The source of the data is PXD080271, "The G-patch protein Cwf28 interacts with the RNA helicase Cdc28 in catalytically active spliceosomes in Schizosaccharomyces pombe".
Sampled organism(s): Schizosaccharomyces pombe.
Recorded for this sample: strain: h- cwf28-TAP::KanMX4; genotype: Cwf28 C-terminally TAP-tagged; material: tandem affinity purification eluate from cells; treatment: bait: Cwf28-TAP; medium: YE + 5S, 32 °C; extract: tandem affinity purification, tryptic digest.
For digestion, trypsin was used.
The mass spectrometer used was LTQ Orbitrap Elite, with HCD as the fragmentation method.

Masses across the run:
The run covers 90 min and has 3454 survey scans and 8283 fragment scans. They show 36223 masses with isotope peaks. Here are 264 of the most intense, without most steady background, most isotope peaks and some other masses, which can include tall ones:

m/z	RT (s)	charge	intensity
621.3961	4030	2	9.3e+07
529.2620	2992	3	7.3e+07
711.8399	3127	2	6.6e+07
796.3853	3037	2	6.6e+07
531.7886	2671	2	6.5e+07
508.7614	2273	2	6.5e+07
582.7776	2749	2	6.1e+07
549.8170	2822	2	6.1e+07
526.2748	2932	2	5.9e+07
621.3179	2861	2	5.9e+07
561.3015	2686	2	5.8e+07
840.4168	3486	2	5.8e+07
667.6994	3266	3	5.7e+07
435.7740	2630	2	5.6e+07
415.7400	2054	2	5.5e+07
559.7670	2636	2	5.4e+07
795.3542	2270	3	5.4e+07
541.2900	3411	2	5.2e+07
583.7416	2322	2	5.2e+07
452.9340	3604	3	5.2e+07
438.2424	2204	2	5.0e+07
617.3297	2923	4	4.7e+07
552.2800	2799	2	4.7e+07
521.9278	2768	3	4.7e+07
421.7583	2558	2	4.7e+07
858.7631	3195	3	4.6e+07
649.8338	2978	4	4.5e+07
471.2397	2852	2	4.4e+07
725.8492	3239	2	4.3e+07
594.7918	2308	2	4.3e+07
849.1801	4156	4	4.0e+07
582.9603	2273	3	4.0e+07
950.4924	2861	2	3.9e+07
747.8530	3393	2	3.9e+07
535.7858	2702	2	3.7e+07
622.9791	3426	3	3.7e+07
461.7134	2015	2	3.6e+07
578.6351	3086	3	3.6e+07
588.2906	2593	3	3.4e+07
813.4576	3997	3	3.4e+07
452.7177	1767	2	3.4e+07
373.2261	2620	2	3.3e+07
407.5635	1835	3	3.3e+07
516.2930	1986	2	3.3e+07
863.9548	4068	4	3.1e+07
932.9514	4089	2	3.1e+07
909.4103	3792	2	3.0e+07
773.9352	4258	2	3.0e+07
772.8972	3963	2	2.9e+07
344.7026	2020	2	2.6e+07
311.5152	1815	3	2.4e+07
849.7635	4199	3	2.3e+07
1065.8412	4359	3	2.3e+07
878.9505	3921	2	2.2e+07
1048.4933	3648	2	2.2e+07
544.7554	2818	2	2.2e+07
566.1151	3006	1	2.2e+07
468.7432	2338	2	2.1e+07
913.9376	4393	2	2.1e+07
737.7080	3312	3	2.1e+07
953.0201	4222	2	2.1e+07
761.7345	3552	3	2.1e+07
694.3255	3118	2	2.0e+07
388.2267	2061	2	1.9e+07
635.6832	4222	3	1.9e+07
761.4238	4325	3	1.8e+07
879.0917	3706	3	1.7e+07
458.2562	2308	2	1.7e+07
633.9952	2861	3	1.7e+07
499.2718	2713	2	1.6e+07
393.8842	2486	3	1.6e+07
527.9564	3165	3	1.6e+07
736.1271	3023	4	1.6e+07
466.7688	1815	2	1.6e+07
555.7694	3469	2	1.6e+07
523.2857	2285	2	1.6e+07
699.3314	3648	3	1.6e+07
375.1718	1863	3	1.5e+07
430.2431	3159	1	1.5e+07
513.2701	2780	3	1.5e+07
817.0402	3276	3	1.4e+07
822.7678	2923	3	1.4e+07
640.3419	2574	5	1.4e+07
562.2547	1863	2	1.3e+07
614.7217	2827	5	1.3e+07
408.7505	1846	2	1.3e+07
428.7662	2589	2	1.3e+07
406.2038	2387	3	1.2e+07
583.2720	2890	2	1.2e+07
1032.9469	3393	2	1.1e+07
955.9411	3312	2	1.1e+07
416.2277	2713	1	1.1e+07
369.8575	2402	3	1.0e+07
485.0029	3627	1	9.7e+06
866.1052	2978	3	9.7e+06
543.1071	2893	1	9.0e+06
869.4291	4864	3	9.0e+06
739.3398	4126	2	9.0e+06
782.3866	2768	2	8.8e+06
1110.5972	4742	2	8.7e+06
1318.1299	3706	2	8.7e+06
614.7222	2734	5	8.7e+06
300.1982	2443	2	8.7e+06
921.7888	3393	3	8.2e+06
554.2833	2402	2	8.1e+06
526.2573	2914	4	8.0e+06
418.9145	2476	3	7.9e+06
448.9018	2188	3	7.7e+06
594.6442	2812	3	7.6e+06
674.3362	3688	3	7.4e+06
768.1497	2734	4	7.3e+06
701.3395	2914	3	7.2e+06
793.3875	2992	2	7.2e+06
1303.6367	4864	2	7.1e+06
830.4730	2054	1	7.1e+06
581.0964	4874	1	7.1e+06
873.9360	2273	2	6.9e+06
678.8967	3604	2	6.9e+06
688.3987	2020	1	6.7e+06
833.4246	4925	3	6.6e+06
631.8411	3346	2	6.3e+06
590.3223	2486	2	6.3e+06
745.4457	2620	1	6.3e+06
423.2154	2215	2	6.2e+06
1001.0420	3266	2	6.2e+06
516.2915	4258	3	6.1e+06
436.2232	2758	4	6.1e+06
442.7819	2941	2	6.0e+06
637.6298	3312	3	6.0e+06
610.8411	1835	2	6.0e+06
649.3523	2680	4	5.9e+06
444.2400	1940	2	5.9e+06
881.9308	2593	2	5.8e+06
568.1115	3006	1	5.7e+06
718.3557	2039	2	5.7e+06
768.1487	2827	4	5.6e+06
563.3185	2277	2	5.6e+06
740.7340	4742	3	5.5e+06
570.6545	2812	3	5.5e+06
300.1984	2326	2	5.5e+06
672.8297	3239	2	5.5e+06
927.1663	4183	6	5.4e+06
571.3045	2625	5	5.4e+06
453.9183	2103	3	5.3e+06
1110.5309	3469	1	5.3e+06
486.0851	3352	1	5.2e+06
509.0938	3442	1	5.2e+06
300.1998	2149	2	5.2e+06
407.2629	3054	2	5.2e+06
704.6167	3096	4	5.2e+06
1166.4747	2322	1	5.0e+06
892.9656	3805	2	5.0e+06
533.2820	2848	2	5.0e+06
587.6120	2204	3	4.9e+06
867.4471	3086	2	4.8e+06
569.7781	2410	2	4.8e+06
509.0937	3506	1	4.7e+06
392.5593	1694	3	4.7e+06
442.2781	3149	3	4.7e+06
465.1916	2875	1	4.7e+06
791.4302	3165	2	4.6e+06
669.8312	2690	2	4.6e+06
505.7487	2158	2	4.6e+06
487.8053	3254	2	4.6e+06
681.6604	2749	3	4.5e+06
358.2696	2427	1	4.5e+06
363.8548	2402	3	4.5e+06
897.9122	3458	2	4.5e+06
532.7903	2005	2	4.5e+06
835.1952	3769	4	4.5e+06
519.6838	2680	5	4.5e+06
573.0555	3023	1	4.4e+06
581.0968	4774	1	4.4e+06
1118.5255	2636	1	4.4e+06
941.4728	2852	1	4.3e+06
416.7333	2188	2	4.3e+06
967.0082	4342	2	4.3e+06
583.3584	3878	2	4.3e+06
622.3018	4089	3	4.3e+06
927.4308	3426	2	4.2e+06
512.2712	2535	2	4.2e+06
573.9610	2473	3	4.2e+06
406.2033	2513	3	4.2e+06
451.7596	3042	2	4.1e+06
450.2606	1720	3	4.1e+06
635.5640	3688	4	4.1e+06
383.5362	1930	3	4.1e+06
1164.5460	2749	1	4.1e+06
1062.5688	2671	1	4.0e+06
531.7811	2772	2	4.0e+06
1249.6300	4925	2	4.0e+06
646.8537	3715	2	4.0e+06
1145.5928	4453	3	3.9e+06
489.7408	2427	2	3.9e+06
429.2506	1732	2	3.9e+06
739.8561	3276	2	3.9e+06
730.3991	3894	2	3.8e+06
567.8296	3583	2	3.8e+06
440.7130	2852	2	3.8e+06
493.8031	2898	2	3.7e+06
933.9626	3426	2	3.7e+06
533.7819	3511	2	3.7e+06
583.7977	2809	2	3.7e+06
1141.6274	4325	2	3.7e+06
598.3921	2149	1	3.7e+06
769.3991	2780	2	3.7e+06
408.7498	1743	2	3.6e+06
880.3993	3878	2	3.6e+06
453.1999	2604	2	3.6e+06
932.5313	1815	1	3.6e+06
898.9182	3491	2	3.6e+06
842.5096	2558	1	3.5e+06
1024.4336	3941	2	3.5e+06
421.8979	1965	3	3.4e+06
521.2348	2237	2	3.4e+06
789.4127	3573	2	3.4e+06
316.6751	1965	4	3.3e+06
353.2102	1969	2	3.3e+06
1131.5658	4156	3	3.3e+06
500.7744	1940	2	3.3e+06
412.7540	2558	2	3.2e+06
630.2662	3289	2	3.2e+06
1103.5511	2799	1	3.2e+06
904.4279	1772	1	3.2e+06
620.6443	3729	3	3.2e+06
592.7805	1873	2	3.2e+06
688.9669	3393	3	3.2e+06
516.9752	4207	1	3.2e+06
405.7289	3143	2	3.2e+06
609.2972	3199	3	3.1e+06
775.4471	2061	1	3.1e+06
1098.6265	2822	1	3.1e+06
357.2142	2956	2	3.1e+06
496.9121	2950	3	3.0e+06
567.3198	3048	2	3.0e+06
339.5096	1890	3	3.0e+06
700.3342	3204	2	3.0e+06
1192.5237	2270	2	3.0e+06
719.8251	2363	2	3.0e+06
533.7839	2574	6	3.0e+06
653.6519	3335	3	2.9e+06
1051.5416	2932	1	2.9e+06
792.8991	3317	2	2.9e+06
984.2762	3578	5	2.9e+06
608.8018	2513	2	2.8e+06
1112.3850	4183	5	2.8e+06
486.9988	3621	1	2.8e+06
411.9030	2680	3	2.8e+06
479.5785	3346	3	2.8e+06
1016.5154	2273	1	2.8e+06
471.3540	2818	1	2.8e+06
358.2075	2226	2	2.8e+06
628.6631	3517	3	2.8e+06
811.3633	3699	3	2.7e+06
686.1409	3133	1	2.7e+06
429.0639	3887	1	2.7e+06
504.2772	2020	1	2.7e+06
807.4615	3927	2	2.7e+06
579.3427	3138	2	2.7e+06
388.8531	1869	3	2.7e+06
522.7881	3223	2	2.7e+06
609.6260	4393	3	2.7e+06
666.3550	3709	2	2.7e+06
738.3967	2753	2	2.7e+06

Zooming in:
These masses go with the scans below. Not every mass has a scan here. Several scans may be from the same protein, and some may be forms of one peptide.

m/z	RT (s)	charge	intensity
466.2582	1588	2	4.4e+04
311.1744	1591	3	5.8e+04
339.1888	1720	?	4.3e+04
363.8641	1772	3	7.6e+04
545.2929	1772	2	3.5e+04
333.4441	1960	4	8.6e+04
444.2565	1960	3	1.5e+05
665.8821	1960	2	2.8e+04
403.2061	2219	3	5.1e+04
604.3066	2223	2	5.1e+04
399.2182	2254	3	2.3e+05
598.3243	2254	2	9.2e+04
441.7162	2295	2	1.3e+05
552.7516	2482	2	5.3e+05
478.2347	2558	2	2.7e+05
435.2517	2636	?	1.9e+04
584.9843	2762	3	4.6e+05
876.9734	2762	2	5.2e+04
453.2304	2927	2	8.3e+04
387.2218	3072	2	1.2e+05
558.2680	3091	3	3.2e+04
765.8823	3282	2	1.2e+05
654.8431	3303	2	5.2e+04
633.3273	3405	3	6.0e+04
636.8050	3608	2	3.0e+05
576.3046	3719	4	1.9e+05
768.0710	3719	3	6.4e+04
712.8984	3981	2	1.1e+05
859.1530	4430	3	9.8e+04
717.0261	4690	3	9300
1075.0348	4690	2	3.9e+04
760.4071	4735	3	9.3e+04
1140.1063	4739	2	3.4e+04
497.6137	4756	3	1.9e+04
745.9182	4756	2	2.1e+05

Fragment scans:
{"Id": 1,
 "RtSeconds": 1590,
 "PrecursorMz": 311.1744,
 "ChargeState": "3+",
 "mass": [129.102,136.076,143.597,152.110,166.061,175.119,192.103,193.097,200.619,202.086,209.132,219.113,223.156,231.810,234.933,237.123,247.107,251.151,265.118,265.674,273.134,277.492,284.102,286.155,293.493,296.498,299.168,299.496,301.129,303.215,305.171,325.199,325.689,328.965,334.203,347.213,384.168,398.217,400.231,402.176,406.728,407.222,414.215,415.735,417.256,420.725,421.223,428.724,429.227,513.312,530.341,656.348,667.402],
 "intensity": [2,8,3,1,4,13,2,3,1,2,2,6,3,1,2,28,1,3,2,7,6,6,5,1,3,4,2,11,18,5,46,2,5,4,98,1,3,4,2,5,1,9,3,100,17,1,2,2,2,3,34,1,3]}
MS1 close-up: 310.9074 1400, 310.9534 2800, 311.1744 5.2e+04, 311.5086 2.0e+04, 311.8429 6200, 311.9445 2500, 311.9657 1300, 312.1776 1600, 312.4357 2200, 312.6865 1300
Explained peaks:
175.12	y1
303.22	y2
152.11	y2^2+
417.26	y3
209.13	y3^2+
530.34	y4
265.67	y4^2+
667.40	y5
334.20	y5^2+
415.74	y6^2+
277.49	y6^3+
265.12	b2
402.18	b3
143.60	y2-NH3^2+
400.23	y3-NH3
200.62	y3-NH3^2+
513.31	y4-NH3
325.69	y5-NH3^2+
407.22	y6-NH3^2+
247.11	b2-H2O
384.17	b3-H2O
237.12	a2
305.17	precursor-H2O^3+
223.16	HL-CO internal
251.15	HL internal
273.13	YH-CO internal
301.13	YH internal
414.22	YHL internal
136.08	Y immonium
Hits:
1. TYHLNKR (confidence 99%)

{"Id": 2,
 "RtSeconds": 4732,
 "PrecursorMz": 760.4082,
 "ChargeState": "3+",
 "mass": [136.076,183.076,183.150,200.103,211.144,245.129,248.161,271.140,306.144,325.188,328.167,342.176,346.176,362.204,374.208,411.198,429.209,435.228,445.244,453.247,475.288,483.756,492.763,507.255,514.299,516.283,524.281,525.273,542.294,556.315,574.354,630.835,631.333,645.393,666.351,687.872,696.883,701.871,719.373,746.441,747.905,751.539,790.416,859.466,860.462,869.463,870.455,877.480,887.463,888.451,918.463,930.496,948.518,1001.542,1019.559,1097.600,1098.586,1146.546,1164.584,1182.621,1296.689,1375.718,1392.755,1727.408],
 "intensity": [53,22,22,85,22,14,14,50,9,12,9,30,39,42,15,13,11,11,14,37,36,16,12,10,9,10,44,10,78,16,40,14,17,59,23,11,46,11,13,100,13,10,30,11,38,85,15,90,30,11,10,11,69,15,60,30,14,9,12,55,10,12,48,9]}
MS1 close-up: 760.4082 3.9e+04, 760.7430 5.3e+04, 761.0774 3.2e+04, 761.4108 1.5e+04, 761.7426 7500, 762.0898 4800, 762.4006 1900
Explained peaks:
248.16	y2
362.20	y3
475.29	y4
574.35	y5
645.39	y6
746.44	y7
877.48	y8
948.52	y9
1019.56	y10
1182.62	y11
1392.76	y13
696.88	y13^2+
869.46	y16^2+
200.10	b2
271.14	b3
342.18	b4
429.21	b5
542.29	b6
887.46	b9
1097.60	b11
859.47	y8-H2O
860.46	y8-NH3
1001.54	y10-H2O
1375.72	y13-NH3
687.87	y13-H2O^2+
183.08	b2-NH3
411.20	b5-H2O
524.28	b6-H2O
514.30	a6
183.15	LP-CO internal
211.14	LP internal
245.13	PF internal
306.14	YAA internal
328.17	PFT-H2O internal
346.18	PFT internal
374.21	PIY internal
445.24	SLPF internal
516.28	PIYAA internal
556.32	PFTPI internal
719.37	PFTPIY internal
136.08	Y immonium
Hits:
1. AQAASLPFTPIYAAMTAVINTK (confidence 99%)

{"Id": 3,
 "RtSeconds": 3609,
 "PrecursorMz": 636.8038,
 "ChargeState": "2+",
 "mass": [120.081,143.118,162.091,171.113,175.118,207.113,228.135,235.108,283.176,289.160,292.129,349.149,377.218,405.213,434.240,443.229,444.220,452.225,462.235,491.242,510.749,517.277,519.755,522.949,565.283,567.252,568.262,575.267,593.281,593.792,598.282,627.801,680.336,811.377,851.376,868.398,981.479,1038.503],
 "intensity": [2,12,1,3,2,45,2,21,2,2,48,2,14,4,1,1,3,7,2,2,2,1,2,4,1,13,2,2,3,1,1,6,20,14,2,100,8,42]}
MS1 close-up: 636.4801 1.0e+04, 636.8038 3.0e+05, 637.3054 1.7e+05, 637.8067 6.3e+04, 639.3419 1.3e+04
Explained peaks:
175.12	y1
289.16	y2
452.23	y3
567.25	y4
680.34	y5
811.38	y6
868.40	y7
981.48	y8
491.24	y8^2+
1038.50	y9
519.76	y9^2+
235.11	b2
292.13	b3
405.21	b4
462.24	b5
851.38	y7-NH3
510.75	y9-H2O^2+
444.22	b5-H2O
575.27	b6-H2O
207.11	a2
377.22	a4
434.24	a5
627.80	precursor-H2O^2+
143.12	GI-CO internal
171.11	GI internal
228.14	GIG internal
120.08	F immonium
Hits:
1. SFGIGMLDYNR (confidence 99%)

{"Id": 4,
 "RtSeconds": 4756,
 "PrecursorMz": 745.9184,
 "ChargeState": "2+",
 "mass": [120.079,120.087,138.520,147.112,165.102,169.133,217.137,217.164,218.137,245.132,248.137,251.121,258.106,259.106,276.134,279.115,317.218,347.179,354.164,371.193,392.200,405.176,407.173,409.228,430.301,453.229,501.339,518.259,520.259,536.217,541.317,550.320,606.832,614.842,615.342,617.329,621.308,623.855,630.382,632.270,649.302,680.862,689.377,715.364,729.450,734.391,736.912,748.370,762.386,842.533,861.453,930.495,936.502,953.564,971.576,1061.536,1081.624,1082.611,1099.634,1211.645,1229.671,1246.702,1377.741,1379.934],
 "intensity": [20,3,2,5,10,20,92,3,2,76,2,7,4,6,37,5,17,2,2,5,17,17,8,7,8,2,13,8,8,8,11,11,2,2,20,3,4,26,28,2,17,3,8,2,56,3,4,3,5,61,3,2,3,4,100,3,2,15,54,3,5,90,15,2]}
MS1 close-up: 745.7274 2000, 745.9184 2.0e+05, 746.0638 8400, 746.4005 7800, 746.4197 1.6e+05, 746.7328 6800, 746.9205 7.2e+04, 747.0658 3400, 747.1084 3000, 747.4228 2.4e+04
Explained peaks:
147.11	y1
317.22	y3
430.30	y4
501.34	y5
630.38	y6
729.45	y7
842.53	y8
971.58	y9
1099.63	y10
550.32	y10^2+
1246.70	y11
623.86	y11^2+
1377.74	y12
689.38	y12^2+
245.13	b2
392.20	b3
520.26	b4
649.30	b5
762.39	b6
861.45	b7
1061.54	b9
953.56	y9-H2O
1081.62	y10-H2O
1082.61	y10-NH3
541.32	y10-H2O^2+
1229.67	y11-NH3
615.34	y11-NH3^2+
680.86	y12-NH3^2+
632.27	b5-NH3
217.14	a2
621.31	a5
734.39	a6
736.91	precursor-H2O^2+
251.12	MF-CO internal
276.13	FQ internal
279.12	MF internal
371.19	QEI internal
405.18	FQE internal
407.17	MFQ internal
518.26	FQEI internal
536.22	MFQE internal
120.08	F immonium
Hits:
1. IMFQEIVEALGLK (confidence 99%)

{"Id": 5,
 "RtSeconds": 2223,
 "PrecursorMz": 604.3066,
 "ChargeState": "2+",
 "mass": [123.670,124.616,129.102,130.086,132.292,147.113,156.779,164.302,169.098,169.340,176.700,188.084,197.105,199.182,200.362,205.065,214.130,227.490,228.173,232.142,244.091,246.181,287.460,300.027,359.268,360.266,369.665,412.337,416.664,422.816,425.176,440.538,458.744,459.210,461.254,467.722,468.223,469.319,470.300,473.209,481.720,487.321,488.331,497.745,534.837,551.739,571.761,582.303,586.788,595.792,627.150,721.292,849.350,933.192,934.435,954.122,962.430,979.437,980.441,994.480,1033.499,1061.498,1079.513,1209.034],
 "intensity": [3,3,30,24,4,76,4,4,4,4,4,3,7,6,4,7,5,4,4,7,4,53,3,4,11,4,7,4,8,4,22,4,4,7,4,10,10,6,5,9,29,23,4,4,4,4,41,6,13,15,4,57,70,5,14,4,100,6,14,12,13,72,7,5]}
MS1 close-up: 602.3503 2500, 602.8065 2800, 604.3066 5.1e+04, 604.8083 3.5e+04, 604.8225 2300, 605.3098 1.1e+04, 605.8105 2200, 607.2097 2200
Explained peaks:
147.11	y1
246.18	y2
359.27	y3
487.32	y4
994.48	y8
497.75	y8^2+
214.13	b2
721.29	b6
849.35	b7
425.18	b7^2+
962.43	b8
481.72	b8^2+
1061.50	b9
129.10	y1-H2O
130.09	y1-NH3
470.30	y4-NH3
197.11	b2-NH3
416.66	b7-NH3^2+
473.21	b8-NH3^2+
934.44	a8
1033.50	a9
595.79	precursor-NH3^2+
244.09	DQ internal
Hits:
1. GRDNYDQLVK (confidence 99%)

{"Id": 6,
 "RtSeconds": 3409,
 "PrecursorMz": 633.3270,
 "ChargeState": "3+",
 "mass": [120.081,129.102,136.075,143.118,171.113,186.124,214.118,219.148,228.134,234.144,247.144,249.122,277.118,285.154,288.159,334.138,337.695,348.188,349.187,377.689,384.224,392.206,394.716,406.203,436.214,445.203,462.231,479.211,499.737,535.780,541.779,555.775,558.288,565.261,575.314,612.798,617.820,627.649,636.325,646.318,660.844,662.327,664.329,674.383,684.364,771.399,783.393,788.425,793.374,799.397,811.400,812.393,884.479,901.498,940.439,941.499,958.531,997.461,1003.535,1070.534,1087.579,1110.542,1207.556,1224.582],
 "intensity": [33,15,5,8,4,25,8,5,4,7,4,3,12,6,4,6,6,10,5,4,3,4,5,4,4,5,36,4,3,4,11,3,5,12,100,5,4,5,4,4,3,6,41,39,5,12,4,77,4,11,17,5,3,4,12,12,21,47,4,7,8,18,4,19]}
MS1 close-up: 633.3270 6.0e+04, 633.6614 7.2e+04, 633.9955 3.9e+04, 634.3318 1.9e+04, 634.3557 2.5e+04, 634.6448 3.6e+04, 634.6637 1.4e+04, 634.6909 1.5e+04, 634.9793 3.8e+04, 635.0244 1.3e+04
Explained peaks:
234.14	y2
348.19	y3
462.23	y4
575.31	y5
288.16	y5^2+
674.38	y6
337.70	y6^2+
788.43	y7
394.72	y7^2+
958.53	y9
1087.58	y10
617.82	y11^2+
186.12	b2
349.19	b3
436.21	b4
565.26	b5
664.33	b6
811.40	b7
406.20	b7^2+
940.44	b8
997.46	b9
1110.54	b10
555.78	b10^2+
1224.58	b11
612.80	b11^2+
662.33	b12^2+
129.10	y1-H2O
445.20	y4-NH3
558.29	y5-NH3
771.40	y7-NH3
884.48	y8-NH3
941.50	y9-NH3
535.78	y10-NH3^2+
646.32	b6-H2O
1207.56	b11-NH3
627.65	precursor-NH3^3+
143.12	GL-CO internal
171.11	GL internal
214.12	NV internal
219.15	VF-CO internal
228.13	LN internal
247.14	VF internal
249.12	FE-CO internal
277.12	FE internal
285.15	GLN internal
334.14	FEG internal
384.22	GLNV internal
479.21	YSEV internal
120.08	F immonium
136.08	Y immonium
Hits:
1. GKYSEVFEGLNVLNNSK (confidence 99%)

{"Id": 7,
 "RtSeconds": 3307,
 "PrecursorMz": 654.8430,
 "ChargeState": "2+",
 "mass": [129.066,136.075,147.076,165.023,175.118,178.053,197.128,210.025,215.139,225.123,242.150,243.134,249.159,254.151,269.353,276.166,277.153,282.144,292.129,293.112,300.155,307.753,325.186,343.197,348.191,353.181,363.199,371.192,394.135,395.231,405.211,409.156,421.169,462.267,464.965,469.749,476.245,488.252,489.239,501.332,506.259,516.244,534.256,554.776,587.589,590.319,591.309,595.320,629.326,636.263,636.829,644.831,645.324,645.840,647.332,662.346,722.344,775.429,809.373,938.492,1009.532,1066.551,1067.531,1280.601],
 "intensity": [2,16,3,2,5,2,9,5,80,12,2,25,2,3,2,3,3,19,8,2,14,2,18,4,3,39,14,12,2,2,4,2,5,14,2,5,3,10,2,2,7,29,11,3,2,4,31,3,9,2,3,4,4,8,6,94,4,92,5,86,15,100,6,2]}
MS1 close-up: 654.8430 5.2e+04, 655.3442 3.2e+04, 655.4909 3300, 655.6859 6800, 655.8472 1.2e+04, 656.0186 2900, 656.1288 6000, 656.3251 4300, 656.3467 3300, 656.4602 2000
Explained peaks:
175.12	y1
276.17	y2
363.20	y3
462.27	y4
591.31	y5
662.35	y6
775.43	y7
938.49	y8
469.75	y8^2+
1009.53	y9
1066.55	y10
590.32	y11^2+
243.13	b2
300.16	b3
371.19	b4
534.26	b5
647.33	b6
645.32	y6-NH3
225.12	b2-H2O
282.14	b3-H2O
353.18	b4-H2O
516.24	b5-H2O
629.33	b6-H2O
215.14	a2
343.20	a4
506.26	a5
645.84	precursor-H2O^2+
129.07	GA internal
242.15	IGA internal
249.16	YL-CO internal
277.15	YL internal
292.13	GAY internal
348.19	AYL internal
405.21	IGAY internal
136.08	Y immonium
Hits:
1. EIGAYLAEVSTR (confidence 99%)

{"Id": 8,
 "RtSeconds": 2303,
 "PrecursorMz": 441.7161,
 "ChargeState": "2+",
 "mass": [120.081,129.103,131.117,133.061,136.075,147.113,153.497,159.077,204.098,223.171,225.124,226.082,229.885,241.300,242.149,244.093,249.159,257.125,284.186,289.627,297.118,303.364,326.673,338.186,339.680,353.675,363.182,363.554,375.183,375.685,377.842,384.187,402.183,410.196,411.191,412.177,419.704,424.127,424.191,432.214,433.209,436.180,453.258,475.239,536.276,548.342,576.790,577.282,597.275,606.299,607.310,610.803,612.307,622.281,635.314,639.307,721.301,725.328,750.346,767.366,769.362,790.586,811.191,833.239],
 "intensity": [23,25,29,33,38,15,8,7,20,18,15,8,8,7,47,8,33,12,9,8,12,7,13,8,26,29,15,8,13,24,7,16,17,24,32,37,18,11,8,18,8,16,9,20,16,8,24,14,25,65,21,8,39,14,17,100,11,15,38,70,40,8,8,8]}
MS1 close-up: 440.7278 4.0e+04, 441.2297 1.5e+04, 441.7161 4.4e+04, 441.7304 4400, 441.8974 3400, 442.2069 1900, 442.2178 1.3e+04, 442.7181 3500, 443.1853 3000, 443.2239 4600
Explained peaks: nothing assigned
Hits: not identified

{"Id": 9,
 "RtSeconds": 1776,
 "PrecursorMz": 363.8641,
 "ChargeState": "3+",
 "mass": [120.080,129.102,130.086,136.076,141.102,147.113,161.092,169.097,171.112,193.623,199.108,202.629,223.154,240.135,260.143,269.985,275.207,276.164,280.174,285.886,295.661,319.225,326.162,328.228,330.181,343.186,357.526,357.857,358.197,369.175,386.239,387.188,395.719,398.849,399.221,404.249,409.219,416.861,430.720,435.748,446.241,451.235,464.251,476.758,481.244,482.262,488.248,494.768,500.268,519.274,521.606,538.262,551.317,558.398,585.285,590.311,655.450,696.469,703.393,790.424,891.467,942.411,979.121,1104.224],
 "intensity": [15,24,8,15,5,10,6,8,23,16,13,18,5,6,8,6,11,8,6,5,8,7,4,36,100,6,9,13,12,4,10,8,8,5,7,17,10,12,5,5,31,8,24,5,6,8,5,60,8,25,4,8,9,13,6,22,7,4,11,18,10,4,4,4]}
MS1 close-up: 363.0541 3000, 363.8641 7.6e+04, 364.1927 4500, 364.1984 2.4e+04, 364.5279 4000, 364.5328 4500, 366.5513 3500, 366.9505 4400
Explained peaks:
147.11	y1
275.21	y2
404.25	y3
202.63	y3^2+
519.27	y4
260.14	y4^2+
590.31	y5
295.66	y5^2+
703.39	y6
790.42	y7
395.72	y7^2+
891.47	y8
446.24	y8^2+
494.77	y9^2+
330.18	y9^3+
199.11	b2
387.19	b4
500.27	b5
129.10	y1-H2O
130.09	y1-NH3
386.24	y3-H2O
193.62	y3-H2O^2+
369.18	b4-H2O
482.26	b5-H2O
171.11	a2
357.86	precursor-H2O^3+
399.22	PTSL internal
585.29	PTSLAD internal
Hits:
1. TPTSLADEKK (confidence 99%)

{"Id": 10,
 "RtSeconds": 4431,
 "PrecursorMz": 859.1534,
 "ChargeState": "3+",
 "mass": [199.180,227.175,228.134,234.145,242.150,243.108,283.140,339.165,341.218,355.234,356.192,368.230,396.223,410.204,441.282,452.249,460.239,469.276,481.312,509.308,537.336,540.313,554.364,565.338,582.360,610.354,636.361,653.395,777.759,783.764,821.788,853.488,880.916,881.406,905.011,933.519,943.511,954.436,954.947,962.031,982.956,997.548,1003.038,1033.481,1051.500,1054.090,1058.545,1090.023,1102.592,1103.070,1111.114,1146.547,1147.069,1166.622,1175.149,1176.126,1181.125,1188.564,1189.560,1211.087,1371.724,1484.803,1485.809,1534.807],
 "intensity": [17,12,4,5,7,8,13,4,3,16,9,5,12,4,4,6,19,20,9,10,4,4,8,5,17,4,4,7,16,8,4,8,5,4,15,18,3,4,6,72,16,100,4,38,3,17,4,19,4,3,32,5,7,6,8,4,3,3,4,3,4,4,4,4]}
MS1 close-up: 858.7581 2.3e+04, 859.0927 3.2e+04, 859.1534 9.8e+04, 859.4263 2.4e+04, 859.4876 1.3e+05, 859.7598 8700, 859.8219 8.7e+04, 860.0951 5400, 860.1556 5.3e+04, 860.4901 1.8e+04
Explained peaks:
234.15	y2
460.24	y4
943.51	y8
1058.55	y9
905.01	y16^2+
933.52	y17^2+
962.03	y18^2+
997.55	y19^2+
1054.09	y20^2+
1111.11	y21^2+
1175.15	y22^2+
783.76	y22^3+
227.18	b2
355.23	b3
469.28	b4
582.36	b5
653.40	b6
1102.59	y21-NH3^2+
1166.62	y22-NH3^2+
452.25	b4-NH3
565.34	b5-NH3
199.18	a2
441.28	a4
554.36	a5
228.13	NL internal
242.15	LQ internal
243.11	QN internal
283.14	AGGP internal
341.22	NII internal
356.19	LQN internal
Hits:
1. ILQNLAGGPNIISLLDIVRDPESK (confidence 99%)

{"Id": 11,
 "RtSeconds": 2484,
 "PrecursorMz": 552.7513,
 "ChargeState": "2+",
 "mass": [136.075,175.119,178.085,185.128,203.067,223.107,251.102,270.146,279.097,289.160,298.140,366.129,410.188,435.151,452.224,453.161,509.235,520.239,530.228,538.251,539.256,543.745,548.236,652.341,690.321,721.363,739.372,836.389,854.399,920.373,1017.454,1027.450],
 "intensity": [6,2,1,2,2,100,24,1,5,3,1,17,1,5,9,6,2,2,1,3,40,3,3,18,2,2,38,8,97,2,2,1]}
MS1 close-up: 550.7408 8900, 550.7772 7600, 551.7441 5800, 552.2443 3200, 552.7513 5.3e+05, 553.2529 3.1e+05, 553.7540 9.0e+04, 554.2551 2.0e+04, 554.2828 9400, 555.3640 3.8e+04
Explained peaks:
175.12	y1
289.16	y2
452.22	y3
539.26	y4
652.34	y5
739.37	y6
854.40	y7
1017.45	y8
509.24	y8^2+
251.10	b2
366.13	b3
453.16	b4
721.36	y6-H2O
836.39	y7-H2O
435.15	b4-H2O
548.24	b5-H2O
223.11	a2
543.75	precursor-H2O^2+
203.07	DS internal
279.10	YD internal
136.08	Y immonium
Hits:
1. SYDSLSYNR (confidence 99%)

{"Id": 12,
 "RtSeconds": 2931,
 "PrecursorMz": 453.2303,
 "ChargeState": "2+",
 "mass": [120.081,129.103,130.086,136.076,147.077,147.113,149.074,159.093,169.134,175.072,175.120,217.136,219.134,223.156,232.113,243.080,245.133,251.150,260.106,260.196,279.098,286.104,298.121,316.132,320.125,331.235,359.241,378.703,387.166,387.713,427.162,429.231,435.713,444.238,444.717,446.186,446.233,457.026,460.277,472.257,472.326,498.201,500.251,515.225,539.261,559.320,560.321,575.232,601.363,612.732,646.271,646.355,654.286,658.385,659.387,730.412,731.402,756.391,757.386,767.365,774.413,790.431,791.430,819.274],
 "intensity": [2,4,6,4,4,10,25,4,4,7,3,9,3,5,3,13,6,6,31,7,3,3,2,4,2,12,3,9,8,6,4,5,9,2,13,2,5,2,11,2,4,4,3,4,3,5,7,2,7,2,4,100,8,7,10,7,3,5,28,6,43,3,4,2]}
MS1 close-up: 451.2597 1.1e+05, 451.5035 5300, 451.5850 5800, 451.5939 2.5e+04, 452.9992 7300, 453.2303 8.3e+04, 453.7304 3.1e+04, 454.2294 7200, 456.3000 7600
Explained peaks:
147.11	y1
260.20	y2
331.24	y3
460.28	y4
646.36	y5
774.41	y6
387.71	y6^2+
260.11	b2
446.19	b3
575.23	b4
646.27	b5
129.10	y1-H2O
130.09	y1-NH3
757.39	y6-NH3
378.70	y6-H2O^2+
243.08	b2-NH3
232.11	a2
444.72	precursor-NH3^2+
298.12	WE-H2O internal
316.13	WE internal
387.17	WEA internal
500.25	WEAL internal
515.23	QWEA internal
159.09	W immonium
Hits:
1. MQWEALK (confidence 99%)

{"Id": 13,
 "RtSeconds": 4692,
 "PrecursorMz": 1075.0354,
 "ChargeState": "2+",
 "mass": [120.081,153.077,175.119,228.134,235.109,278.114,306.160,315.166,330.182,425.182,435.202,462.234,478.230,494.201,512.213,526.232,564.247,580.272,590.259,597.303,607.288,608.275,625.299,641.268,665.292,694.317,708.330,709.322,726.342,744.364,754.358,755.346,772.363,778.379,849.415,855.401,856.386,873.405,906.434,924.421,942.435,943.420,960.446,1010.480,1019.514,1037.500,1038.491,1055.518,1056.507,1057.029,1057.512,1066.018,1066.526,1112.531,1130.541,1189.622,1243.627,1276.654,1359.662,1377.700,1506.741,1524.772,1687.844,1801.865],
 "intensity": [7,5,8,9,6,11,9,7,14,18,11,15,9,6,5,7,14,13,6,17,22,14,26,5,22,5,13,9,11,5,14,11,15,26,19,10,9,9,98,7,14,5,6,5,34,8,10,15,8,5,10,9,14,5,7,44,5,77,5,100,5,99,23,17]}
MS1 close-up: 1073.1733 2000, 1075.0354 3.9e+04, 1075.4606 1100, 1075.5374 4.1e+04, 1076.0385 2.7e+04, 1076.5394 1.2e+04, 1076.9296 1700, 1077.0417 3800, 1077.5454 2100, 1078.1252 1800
Explained peaks:
175.12	y1
306.16	y2
435.20	y3
564.25	y4
665.29	y5
778.38	y6
849.42	y7
906.43	y8
1019.51	y9
1189.62	y11
1276.65	y12
1377.70	y13
1524.77	y14
1687.84	y15
1801.87	y16
235.11	b2
462.23	b4
625.30	b5
772.36	b6
873.41	b7
960.45	b8
1130.54	b10
1243.63	b11
1506.74	y14-H2O
330.18	b3-H2O
607.29	b5-H2O
608.28	b5-NH3
754.36	b6-H2O
755.35	b6-NH3
855.40	b7-H2O
856.39	b7-NH3
942.44	b8-H2O
943.42	b8-NH3
1055.52	b9-H2O
1056.51	b9-NH3
1112.53	b10-H2O
597.30	a5
1066.02	precursor-H2O^2+
1066.53	precursor-NH3^2+
228.13	IN internal
278.11	NY internal
315.17	SIN internal
425.18	NYF internal
478.23	SINY internal
526.23	NYFT internal
120.08	F immonium
1057.51	b9-NH3 13C
Hits:
1. FSINYFTSIGLGALTEEMR (confidence 99%)

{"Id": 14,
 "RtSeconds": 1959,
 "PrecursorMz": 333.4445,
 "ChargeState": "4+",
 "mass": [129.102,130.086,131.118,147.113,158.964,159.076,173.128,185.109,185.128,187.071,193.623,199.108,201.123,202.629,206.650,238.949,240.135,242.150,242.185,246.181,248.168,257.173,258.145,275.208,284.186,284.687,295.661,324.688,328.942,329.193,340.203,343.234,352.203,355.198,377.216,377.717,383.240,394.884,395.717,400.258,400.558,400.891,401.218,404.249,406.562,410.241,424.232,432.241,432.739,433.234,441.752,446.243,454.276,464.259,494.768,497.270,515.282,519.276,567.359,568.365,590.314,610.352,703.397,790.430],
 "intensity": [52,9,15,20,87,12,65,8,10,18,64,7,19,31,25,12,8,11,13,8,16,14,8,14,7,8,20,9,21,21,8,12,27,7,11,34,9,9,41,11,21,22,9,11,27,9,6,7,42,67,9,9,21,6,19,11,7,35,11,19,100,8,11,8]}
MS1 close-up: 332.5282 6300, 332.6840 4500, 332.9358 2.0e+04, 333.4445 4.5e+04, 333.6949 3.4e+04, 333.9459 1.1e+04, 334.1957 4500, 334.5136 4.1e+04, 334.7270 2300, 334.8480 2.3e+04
Relative to scan 9, the neutral mass is about 241.18 Da heavier. Recurring here: scan 9's y4, y5, y5^2+, y6, y7, y7^2+, y8^2+ and y9^2+.
Explained peaks:
147.11	y1
275.21	y2
404.25	y3
202.63	y3^2+
519.28	y4
590.31	y5
295.66	y5^2+
703.40	y6
352.20	y6^2+
790.43	y7
395.72	y7^2+
446.24	y8^2+
494.77	y9^2+
406.56	y11^3+
242.19	b2
343.23	b3
464.26	b9^2+
129.10	y1-H2O
130.09	y1-NH3
193.62	y3-H2O^2+
610.35	b6-H2O
328.94	precursor-H2O^4+
159.08	AD-CO internal
173.13	SL-CO internal
185.13	LA internal
187.07	AD internal
199.11	TP internal
201.12	SL internal
240.14	EK-H2O internal
258.15	EK internal
329.19	precursor-H2O^4+ 13C
Hits:
1. IKTPTSLADEKK (confidence 99%)

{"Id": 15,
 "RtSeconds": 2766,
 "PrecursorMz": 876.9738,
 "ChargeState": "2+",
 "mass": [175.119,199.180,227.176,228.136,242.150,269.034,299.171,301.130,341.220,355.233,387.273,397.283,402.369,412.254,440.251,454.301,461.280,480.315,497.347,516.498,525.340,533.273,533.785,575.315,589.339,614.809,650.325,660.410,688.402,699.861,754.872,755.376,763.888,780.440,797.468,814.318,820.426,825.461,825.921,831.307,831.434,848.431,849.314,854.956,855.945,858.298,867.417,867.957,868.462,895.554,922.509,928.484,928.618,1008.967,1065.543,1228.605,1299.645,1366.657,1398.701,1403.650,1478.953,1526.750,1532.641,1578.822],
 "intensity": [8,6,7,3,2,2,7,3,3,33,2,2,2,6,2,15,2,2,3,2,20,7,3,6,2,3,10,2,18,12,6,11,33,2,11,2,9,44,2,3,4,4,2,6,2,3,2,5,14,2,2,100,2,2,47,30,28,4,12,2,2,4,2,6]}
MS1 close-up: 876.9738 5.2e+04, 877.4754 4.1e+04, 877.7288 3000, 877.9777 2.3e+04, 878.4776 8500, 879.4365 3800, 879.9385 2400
Explained peaks:
175.12	y1
387.27	y3
831.43	y7
928.48	y8
1065.54	y9
533.27	y9^2+
1228.61	y10
614.81	y10^2+
1299.65	y11
650.33	y11^2+
1398.70	y12
699.86	y12^2+
1526.75	y13
763.89	y13^2+
820.43	y14^2+
227.18	b2
355.23	b3
454.30	b4
525.34	b5
688.40	b6
825.46	b7
922.51	b8
1366.66	b12
1578.82	b14
755.38	y13-NH3^2+
199.18	a2
497.35	a5
660.41	a6
797.47	a7
867.96	precursor-H2O^2+
868.46	precursor-NH3^2+
228.14	QV internal
242.15	IQ internal
299.17	QVA internal
301.13	YH internal
341.22	IQV internal
412.25	IQVA internal
Hits:
1. IIQVAYHPSNNELVR (confidence 99%)

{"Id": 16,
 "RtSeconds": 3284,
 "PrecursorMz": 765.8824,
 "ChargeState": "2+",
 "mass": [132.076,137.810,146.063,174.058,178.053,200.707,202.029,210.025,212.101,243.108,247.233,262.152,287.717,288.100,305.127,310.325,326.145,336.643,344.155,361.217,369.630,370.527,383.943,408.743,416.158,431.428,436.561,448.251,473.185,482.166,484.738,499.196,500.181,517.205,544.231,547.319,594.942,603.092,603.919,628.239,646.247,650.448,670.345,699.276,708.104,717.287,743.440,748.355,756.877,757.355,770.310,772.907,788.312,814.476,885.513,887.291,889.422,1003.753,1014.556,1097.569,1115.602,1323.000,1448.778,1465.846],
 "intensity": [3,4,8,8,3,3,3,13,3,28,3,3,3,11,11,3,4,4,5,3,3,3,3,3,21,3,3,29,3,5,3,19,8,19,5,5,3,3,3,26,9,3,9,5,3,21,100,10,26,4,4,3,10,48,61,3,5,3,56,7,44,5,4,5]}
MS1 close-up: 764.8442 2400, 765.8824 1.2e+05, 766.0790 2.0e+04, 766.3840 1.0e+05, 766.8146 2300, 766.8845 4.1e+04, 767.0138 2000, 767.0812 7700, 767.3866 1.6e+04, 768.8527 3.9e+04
Explained peaks:
262.15	y2
361.22	y3
448.25	y4
547.32	y5
743.44	y7
814.48	y8
885.51	y9
1014.56	y10
1115.60	y11
174.06	b1
288.10	b2
416.16	b3
517.21	b4
646.25	b5
717.29	b6
788.31	b7
670.35	y13-H2O^2+
499.20	b4-H2O
500.18	b4-NH3
628.24	b5-H2O
699.28	b6-H2O
770.31	b7-H2O
146.06	a1
756.88	precursor-H2O^2+
243.11	NQ internal
326.15	NQT-H2O internal
344.16	NQT internal
Hits:
1. (ac)-MNQTEAAPVVSVSR (confidence 99%)

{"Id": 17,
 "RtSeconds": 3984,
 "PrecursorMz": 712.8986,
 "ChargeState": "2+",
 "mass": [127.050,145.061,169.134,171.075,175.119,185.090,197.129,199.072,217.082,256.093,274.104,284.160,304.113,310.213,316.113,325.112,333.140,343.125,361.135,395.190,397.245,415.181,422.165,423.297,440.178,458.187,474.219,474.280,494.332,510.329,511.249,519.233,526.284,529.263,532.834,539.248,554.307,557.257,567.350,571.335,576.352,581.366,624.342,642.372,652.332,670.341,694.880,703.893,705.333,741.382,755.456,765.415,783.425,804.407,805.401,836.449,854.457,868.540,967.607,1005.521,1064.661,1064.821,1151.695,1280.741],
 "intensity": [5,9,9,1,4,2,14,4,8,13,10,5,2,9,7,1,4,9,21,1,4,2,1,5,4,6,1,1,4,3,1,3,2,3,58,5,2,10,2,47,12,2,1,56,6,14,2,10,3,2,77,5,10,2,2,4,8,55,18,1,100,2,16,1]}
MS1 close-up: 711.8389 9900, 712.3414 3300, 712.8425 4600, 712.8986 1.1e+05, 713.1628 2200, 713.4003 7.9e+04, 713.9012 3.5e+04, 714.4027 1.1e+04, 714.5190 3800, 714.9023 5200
Explained peaks:
175.12	y1
474.28	y3
571.34	y4
642.37	y5
755.46	y6
868.54	y7
967.61	y8
1064.66	y9
532.83	y9^2+
1151.70	y10
576.35	y10^2+
1280.74	y11
145.06	b2
274.10	b3
361.14	b4
458.19	b5
557.26	b6
670.34	b7
783.43	b8
854.46	b9
554.31	y4-NH3
567.35	y10-H2O^2+
127.05	b2-H2O
256.09	b3-H2O
343.13	b4-H2O
440.18	b5-H2O
539.25	b6-H2O
652.33	b7-H2O
765.42	b8-H2O
836.45	b9-H2O
333.14	a4
529.26	a6
703.89	precursor-H2O^2+
169.13	PV-CO internal
185.09	SP internal
197.13	PV internal
199.07	SE-H2O internal
217.08	SE internal
284.16	SPV internal
304.11	SES internal
310.21	PVI internal
397.25	SPVI internal
423.30	PVIL internal
494.33	PVILA internal
Hits:
1. GSESPVILAPWLR (confidence 99%)

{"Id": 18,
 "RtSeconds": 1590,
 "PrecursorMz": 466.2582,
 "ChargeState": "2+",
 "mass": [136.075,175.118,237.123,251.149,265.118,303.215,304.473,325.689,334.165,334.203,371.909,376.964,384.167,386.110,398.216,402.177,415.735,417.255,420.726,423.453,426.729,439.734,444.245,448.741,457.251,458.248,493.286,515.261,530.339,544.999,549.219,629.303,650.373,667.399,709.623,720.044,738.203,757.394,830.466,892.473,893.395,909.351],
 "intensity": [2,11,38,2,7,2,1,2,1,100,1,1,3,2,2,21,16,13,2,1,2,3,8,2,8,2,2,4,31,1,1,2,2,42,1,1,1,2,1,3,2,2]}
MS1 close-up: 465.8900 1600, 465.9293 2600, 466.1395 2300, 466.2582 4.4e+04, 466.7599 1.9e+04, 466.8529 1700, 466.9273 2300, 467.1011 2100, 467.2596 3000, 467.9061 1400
Same neutral mass as scan 1, at another charge and at about the same time. The peaks in common include that scan's b3, y1, y2, y3, y4, y5, y5^2+ and y6^2+.
Explained peaks:
175.12	y1
303.22	y2
417.26	y3
530.34	y4
667.40	y5
334.20	y5^2+
830.47	y6
415.74	y6^2+
265.12	b2
402.18	b3
515.26	b4
629.30	b5
757.39	b6
650.37	y5-NH3
325.69	y5-NH3^2+
384.17	b3-H2O
237.12	a2
457.25	precursor-H2O^2+
251.15	HL internal
493.29	HLNK internal
136.08	Y immonium
Hits:
1. TYHLNKR (confidence 99%)

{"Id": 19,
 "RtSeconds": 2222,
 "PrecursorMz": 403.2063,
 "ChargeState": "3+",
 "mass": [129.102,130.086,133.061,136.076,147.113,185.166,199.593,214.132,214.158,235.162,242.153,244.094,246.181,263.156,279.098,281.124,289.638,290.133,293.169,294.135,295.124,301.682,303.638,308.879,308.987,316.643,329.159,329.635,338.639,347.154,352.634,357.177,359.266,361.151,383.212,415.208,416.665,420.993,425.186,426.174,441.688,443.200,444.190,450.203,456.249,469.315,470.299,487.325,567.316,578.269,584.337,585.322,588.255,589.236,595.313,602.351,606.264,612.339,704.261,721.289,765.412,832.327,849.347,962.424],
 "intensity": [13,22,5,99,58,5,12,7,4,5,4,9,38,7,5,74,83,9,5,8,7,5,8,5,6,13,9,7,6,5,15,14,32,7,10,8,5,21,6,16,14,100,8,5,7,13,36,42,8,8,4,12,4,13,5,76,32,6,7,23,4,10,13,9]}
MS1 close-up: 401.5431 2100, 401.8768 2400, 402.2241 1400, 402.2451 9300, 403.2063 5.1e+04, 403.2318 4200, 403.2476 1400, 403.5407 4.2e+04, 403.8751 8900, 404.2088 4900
Same neutral mass as scan 5, at another charge and at about the same time. Shared peaks include scan 5's b6, b7, b7^2+, b8, y1, y2, y3 and y4.
Explained peaks:
147.11	y1
246.18	y2
359.27	y3
487.33	y4
602.35	y5
301.68	y5^2+
765.41	y6
383.21	y6^2+
214.13	b2
329.16	b3
443.20	b4
606.26	b5
303.64	b5^2+
721.29	b6
361.15	b6^2+
849.35	b7
425.19	b7^2+
962.42	b8
129.10	y1-H2O
130.09	y1-NH3
469.32	y4-H2O
470.30	y4-NH3
584.34	y5-H2O
585.32	y5-NH3
293.17	y5-NH3^2+
426.17	b4-NH3
588.26	b5-H2O
589.24	b5-NH3
295.12	b5-NH3^2+
704.26	b6-NH3
352.63	b6-NH3^2+
832.33	b7-NH3
416.67	b7-NH3^2+
415.21	a4
578.27	a5
244.09	DQ internal
279.10	YD internal
357.18	DQL internal
456.25	DQLV internal
136.08	Y immonium
Hits:
1. GRDNYDQLVK (confidence 99%)

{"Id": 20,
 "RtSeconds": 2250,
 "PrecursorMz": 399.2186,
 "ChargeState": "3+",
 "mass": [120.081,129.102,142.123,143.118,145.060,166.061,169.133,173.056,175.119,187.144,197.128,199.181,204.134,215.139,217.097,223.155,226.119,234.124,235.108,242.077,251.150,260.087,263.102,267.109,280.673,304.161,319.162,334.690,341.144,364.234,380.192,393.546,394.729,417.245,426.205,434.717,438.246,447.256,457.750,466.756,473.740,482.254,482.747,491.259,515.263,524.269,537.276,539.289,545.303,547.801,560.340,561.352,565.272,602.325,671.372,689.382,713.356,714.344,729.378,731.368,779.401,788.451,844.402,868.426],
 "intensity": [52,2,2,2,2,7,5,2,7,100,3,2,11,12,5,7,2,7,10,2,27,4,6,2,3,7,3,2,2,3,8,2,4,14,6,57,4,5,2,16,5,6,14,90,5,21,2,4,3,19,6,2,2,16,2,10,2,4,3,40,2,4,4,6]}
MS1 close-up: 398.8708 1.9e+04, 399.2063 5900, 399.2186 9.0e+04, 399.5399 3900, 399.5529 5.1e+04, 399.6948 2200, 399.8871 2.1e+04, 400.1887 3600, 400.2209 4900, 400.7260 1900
Explained peaks:
175.12	y1
304.16	y2
417.25	y3
545.30	y4
602.33	y5
731.37	y6
868.43	y7
434.72	y7^2+
491.26	y8^2+
547.80	y9^2+
215.14	b2
779.40	b7
713.36	y6-H2O
714.34	y6-NH3
426.21	y7-NH3^2+
482.25	y8-H2O^2+
482.75	y8-NH3^2+
539.29	y9-NH3^2+
197.13	b2-H2O
187.14	a2
393.55	precursor-NH3^3+
223.16	LH-CO internal
251.15	LH internal
267.11	HE internal
364.23	ILH internal
380.19	LHE internal
Hits:
1. TILHEGQLER (confidence 99%)
Apparently also in the isolation window: FDGSVEIKDGK, 3+, precursor 398.87. Ions: y2 204.13, b2 263.10, y3 319.16, y4 447.26, y5 560.34, y6 689.38, y7 788.45

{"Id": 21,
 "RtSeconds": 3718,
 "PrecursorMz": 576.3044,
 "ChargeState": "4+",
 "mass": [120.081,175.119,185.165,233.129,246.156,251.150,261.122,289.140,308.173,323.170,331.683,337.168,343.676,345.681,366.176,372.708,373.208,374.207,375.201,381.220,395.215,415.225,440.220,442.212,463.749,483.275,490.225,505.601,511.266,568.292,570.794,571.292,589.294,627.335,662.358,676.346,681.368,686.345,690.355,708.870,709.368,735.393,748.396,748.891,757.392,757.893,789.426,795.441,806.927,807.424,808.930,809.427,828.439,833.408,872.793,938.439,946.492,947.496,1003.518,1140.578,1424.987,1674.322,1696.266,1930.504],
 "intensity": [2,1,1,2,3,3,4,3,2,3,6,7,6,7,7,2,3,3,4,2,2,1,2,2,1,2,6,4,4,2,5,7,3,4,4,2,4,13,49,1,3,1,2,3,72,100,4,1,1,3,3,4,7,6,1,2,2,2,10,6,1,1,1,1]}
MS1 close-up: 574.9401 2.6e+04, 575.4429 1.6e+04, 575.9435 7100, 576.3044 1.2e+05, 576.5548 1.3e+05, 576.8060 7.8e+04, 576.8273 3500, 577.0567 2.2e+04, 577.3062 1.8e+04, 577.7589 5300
Explained peaks:
175.12	y1
246.16	y2
375.20	y3
490.23	y4
589.29	y5
686.35	y6
343.68	y6^2+
833.41	y7
946.49	y8
1003.52	y9
1140.58	y10
570.79	y10^2+
627.34	y11^2+
708.87	y12^2+
757.39	y13^2+
806.93	y14^2+
251.15	b2
366.18	b3
289.14	b5^2+
690.36	b6
345.68	b6^2+
789.43	b7
395.22	b7^2+
735.39	b13^2+
808.93	b14^2+
337.17	b6-NH3^2+
662.36	a6
233.13	PY-CO internal
261.12	PY internal
308.17	LHG internal
374.21	PYL internal
511.27	PYLH internal
681.37	PYLHGL internal
120.08	F immonium
571.29	y10^2+ 13C
757.89	y13^2+ 13C
807.42	y14^2+ 13C
809.43	b14^2+ 13C
947.50	y8 13C
Hits:
1. LHDPNLVPYLHGLFPVDEAR (confidence 99%)

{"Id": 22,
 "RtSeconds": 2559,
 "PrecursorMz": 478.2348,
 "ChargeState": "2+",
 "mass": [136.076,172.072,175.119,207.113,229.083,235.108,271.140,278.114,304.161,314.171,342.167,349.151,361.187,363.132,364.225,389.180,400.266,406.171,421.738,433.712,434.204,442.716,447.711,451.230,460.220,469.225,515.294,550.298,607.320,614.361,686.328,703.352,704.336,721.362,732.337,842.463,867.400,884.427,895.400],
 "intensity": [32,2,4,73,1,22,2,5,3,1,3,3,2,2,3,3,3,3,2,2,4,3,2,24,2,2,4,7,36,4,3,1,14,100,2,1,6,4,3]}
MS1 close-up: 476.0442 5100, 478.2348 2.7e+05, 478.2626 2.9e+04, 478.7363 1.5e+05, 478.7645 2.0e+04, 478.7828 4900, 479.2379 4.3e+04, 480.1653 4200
Explained peaks:
175.12	y1
304.16	y2
451.23	y3
550.30	y4
607.32	y5
721.36	y6
361.19	y6^2+
884.43	y7
442.72	y7^2+
235.11	b2
349.15	b3
406.17	b4
434.20	y3-NH3
703.35	y6-H2O
704.34	y6-NH3
867.40	y7-NH3
433.71	y7-H2O^2+
207.11	a2
469.23	precursor-H2O^2+
172.07	NG internal
271.14	NGV internal
278.11	YN internal
136.08	Y immonium
Hits:
1. AYNGVFER (confidence 99%)

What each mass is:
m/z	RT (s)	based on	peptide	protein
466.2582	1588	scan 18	TYHLNKR	cwf22
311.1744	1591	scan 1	TYHLNKR	cwf22
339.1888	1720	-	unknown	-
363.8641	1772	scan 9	TPTSLADEKK	cwf22
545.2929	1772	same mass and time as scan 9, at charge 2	TPTSLADEKK	cwf22
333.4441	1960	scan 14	IKTPTSLADEKK	cwf22
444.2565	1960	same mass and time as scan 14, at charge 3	IKTPTSLADEKK	cwf22
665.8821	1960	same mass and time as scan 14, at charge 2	IKTPTSLADEKK	cwf22
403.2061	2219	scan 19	GRDNYDQLVK	cka1
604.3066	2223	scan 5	GRDNYDQLVK	cka1
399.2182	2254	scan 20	TILHEGQLER	cwf22
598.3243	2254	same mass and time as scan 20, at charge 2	TILHEGQLER	cwf22
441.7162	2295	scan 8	unknown	-
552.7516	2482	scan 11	SYDSLSYNR	cwf22
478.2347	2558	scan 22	AYNGVFER	cwf22
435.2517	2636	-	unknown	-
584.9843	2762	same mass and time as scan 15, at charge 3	IIQVAYHPSNNELVR	rps801 (or a close relative)
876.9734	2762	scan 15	IIQVAYHPSNNELVR	rps801 (or a close relative)
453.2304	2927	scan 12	MQWEALK	cwf22
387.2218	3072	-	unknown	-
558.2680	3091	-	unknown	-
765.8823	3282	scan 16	(ac)-MNQTEAAPVVSVSR	cka1
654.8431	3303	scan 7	EIGAYLAEVSTR	cwf22
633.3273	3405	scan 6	GKYSEVFEGLNVLNNSK	cka1
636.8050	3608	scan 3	SFGIGMLDYNR	cwf22
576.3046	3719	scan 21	LHDPNLVPYLHGLFPVDEAR	cwf22
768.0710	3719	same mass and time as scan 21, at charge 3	LHDPNLVPYLHGLFPVDEAR	cwf22
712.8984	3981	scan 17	GSESPVILAPWLR	cwf22
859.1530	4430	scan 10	ILQNLAGGPNIISLLDIVRDPESK	cka1
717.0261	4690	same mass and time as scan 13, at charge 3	FSINYFTSIGLGALTEEMR	cwf22
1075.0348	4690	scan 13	FSINYFTSIGLGALTEEMR	cwf22
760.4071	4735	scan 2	AQAASLPFTPIYAAMTAVINTK	cwf22
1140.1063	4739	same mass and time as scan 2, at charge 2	AQAASLPFTPIYAAMTAVINTK	cwf22
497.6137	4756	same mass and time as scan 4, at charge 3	IMFQEIVEALGLK	cwf22
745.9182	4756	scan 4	IMFQEIVEALGLK	cwf22

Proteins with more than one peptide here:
- Scans 1, 2, 3, 4, 7, 9, 11, 12, 13, 14, 17, 18, 20, 21 and 22: 14 peptides of Pre-mRNA-splicing factor cwf22 (cwf22, Q9P6R9). These scans cover residues 7-17, 60-71, 118-124, 165-186, 260-279, 282-291, 542-554, 560-579, 583-601, 797-805, 832-838 and 850-862 of its 887 residues.
- Scans 5, 6, 10, 16 and 19: 4 peptides of Casein kinase II subunit alpha (cka1, P40231). These scans cover residues 1-14, 52-68, 88-111 and 239-248 of its 332 residues.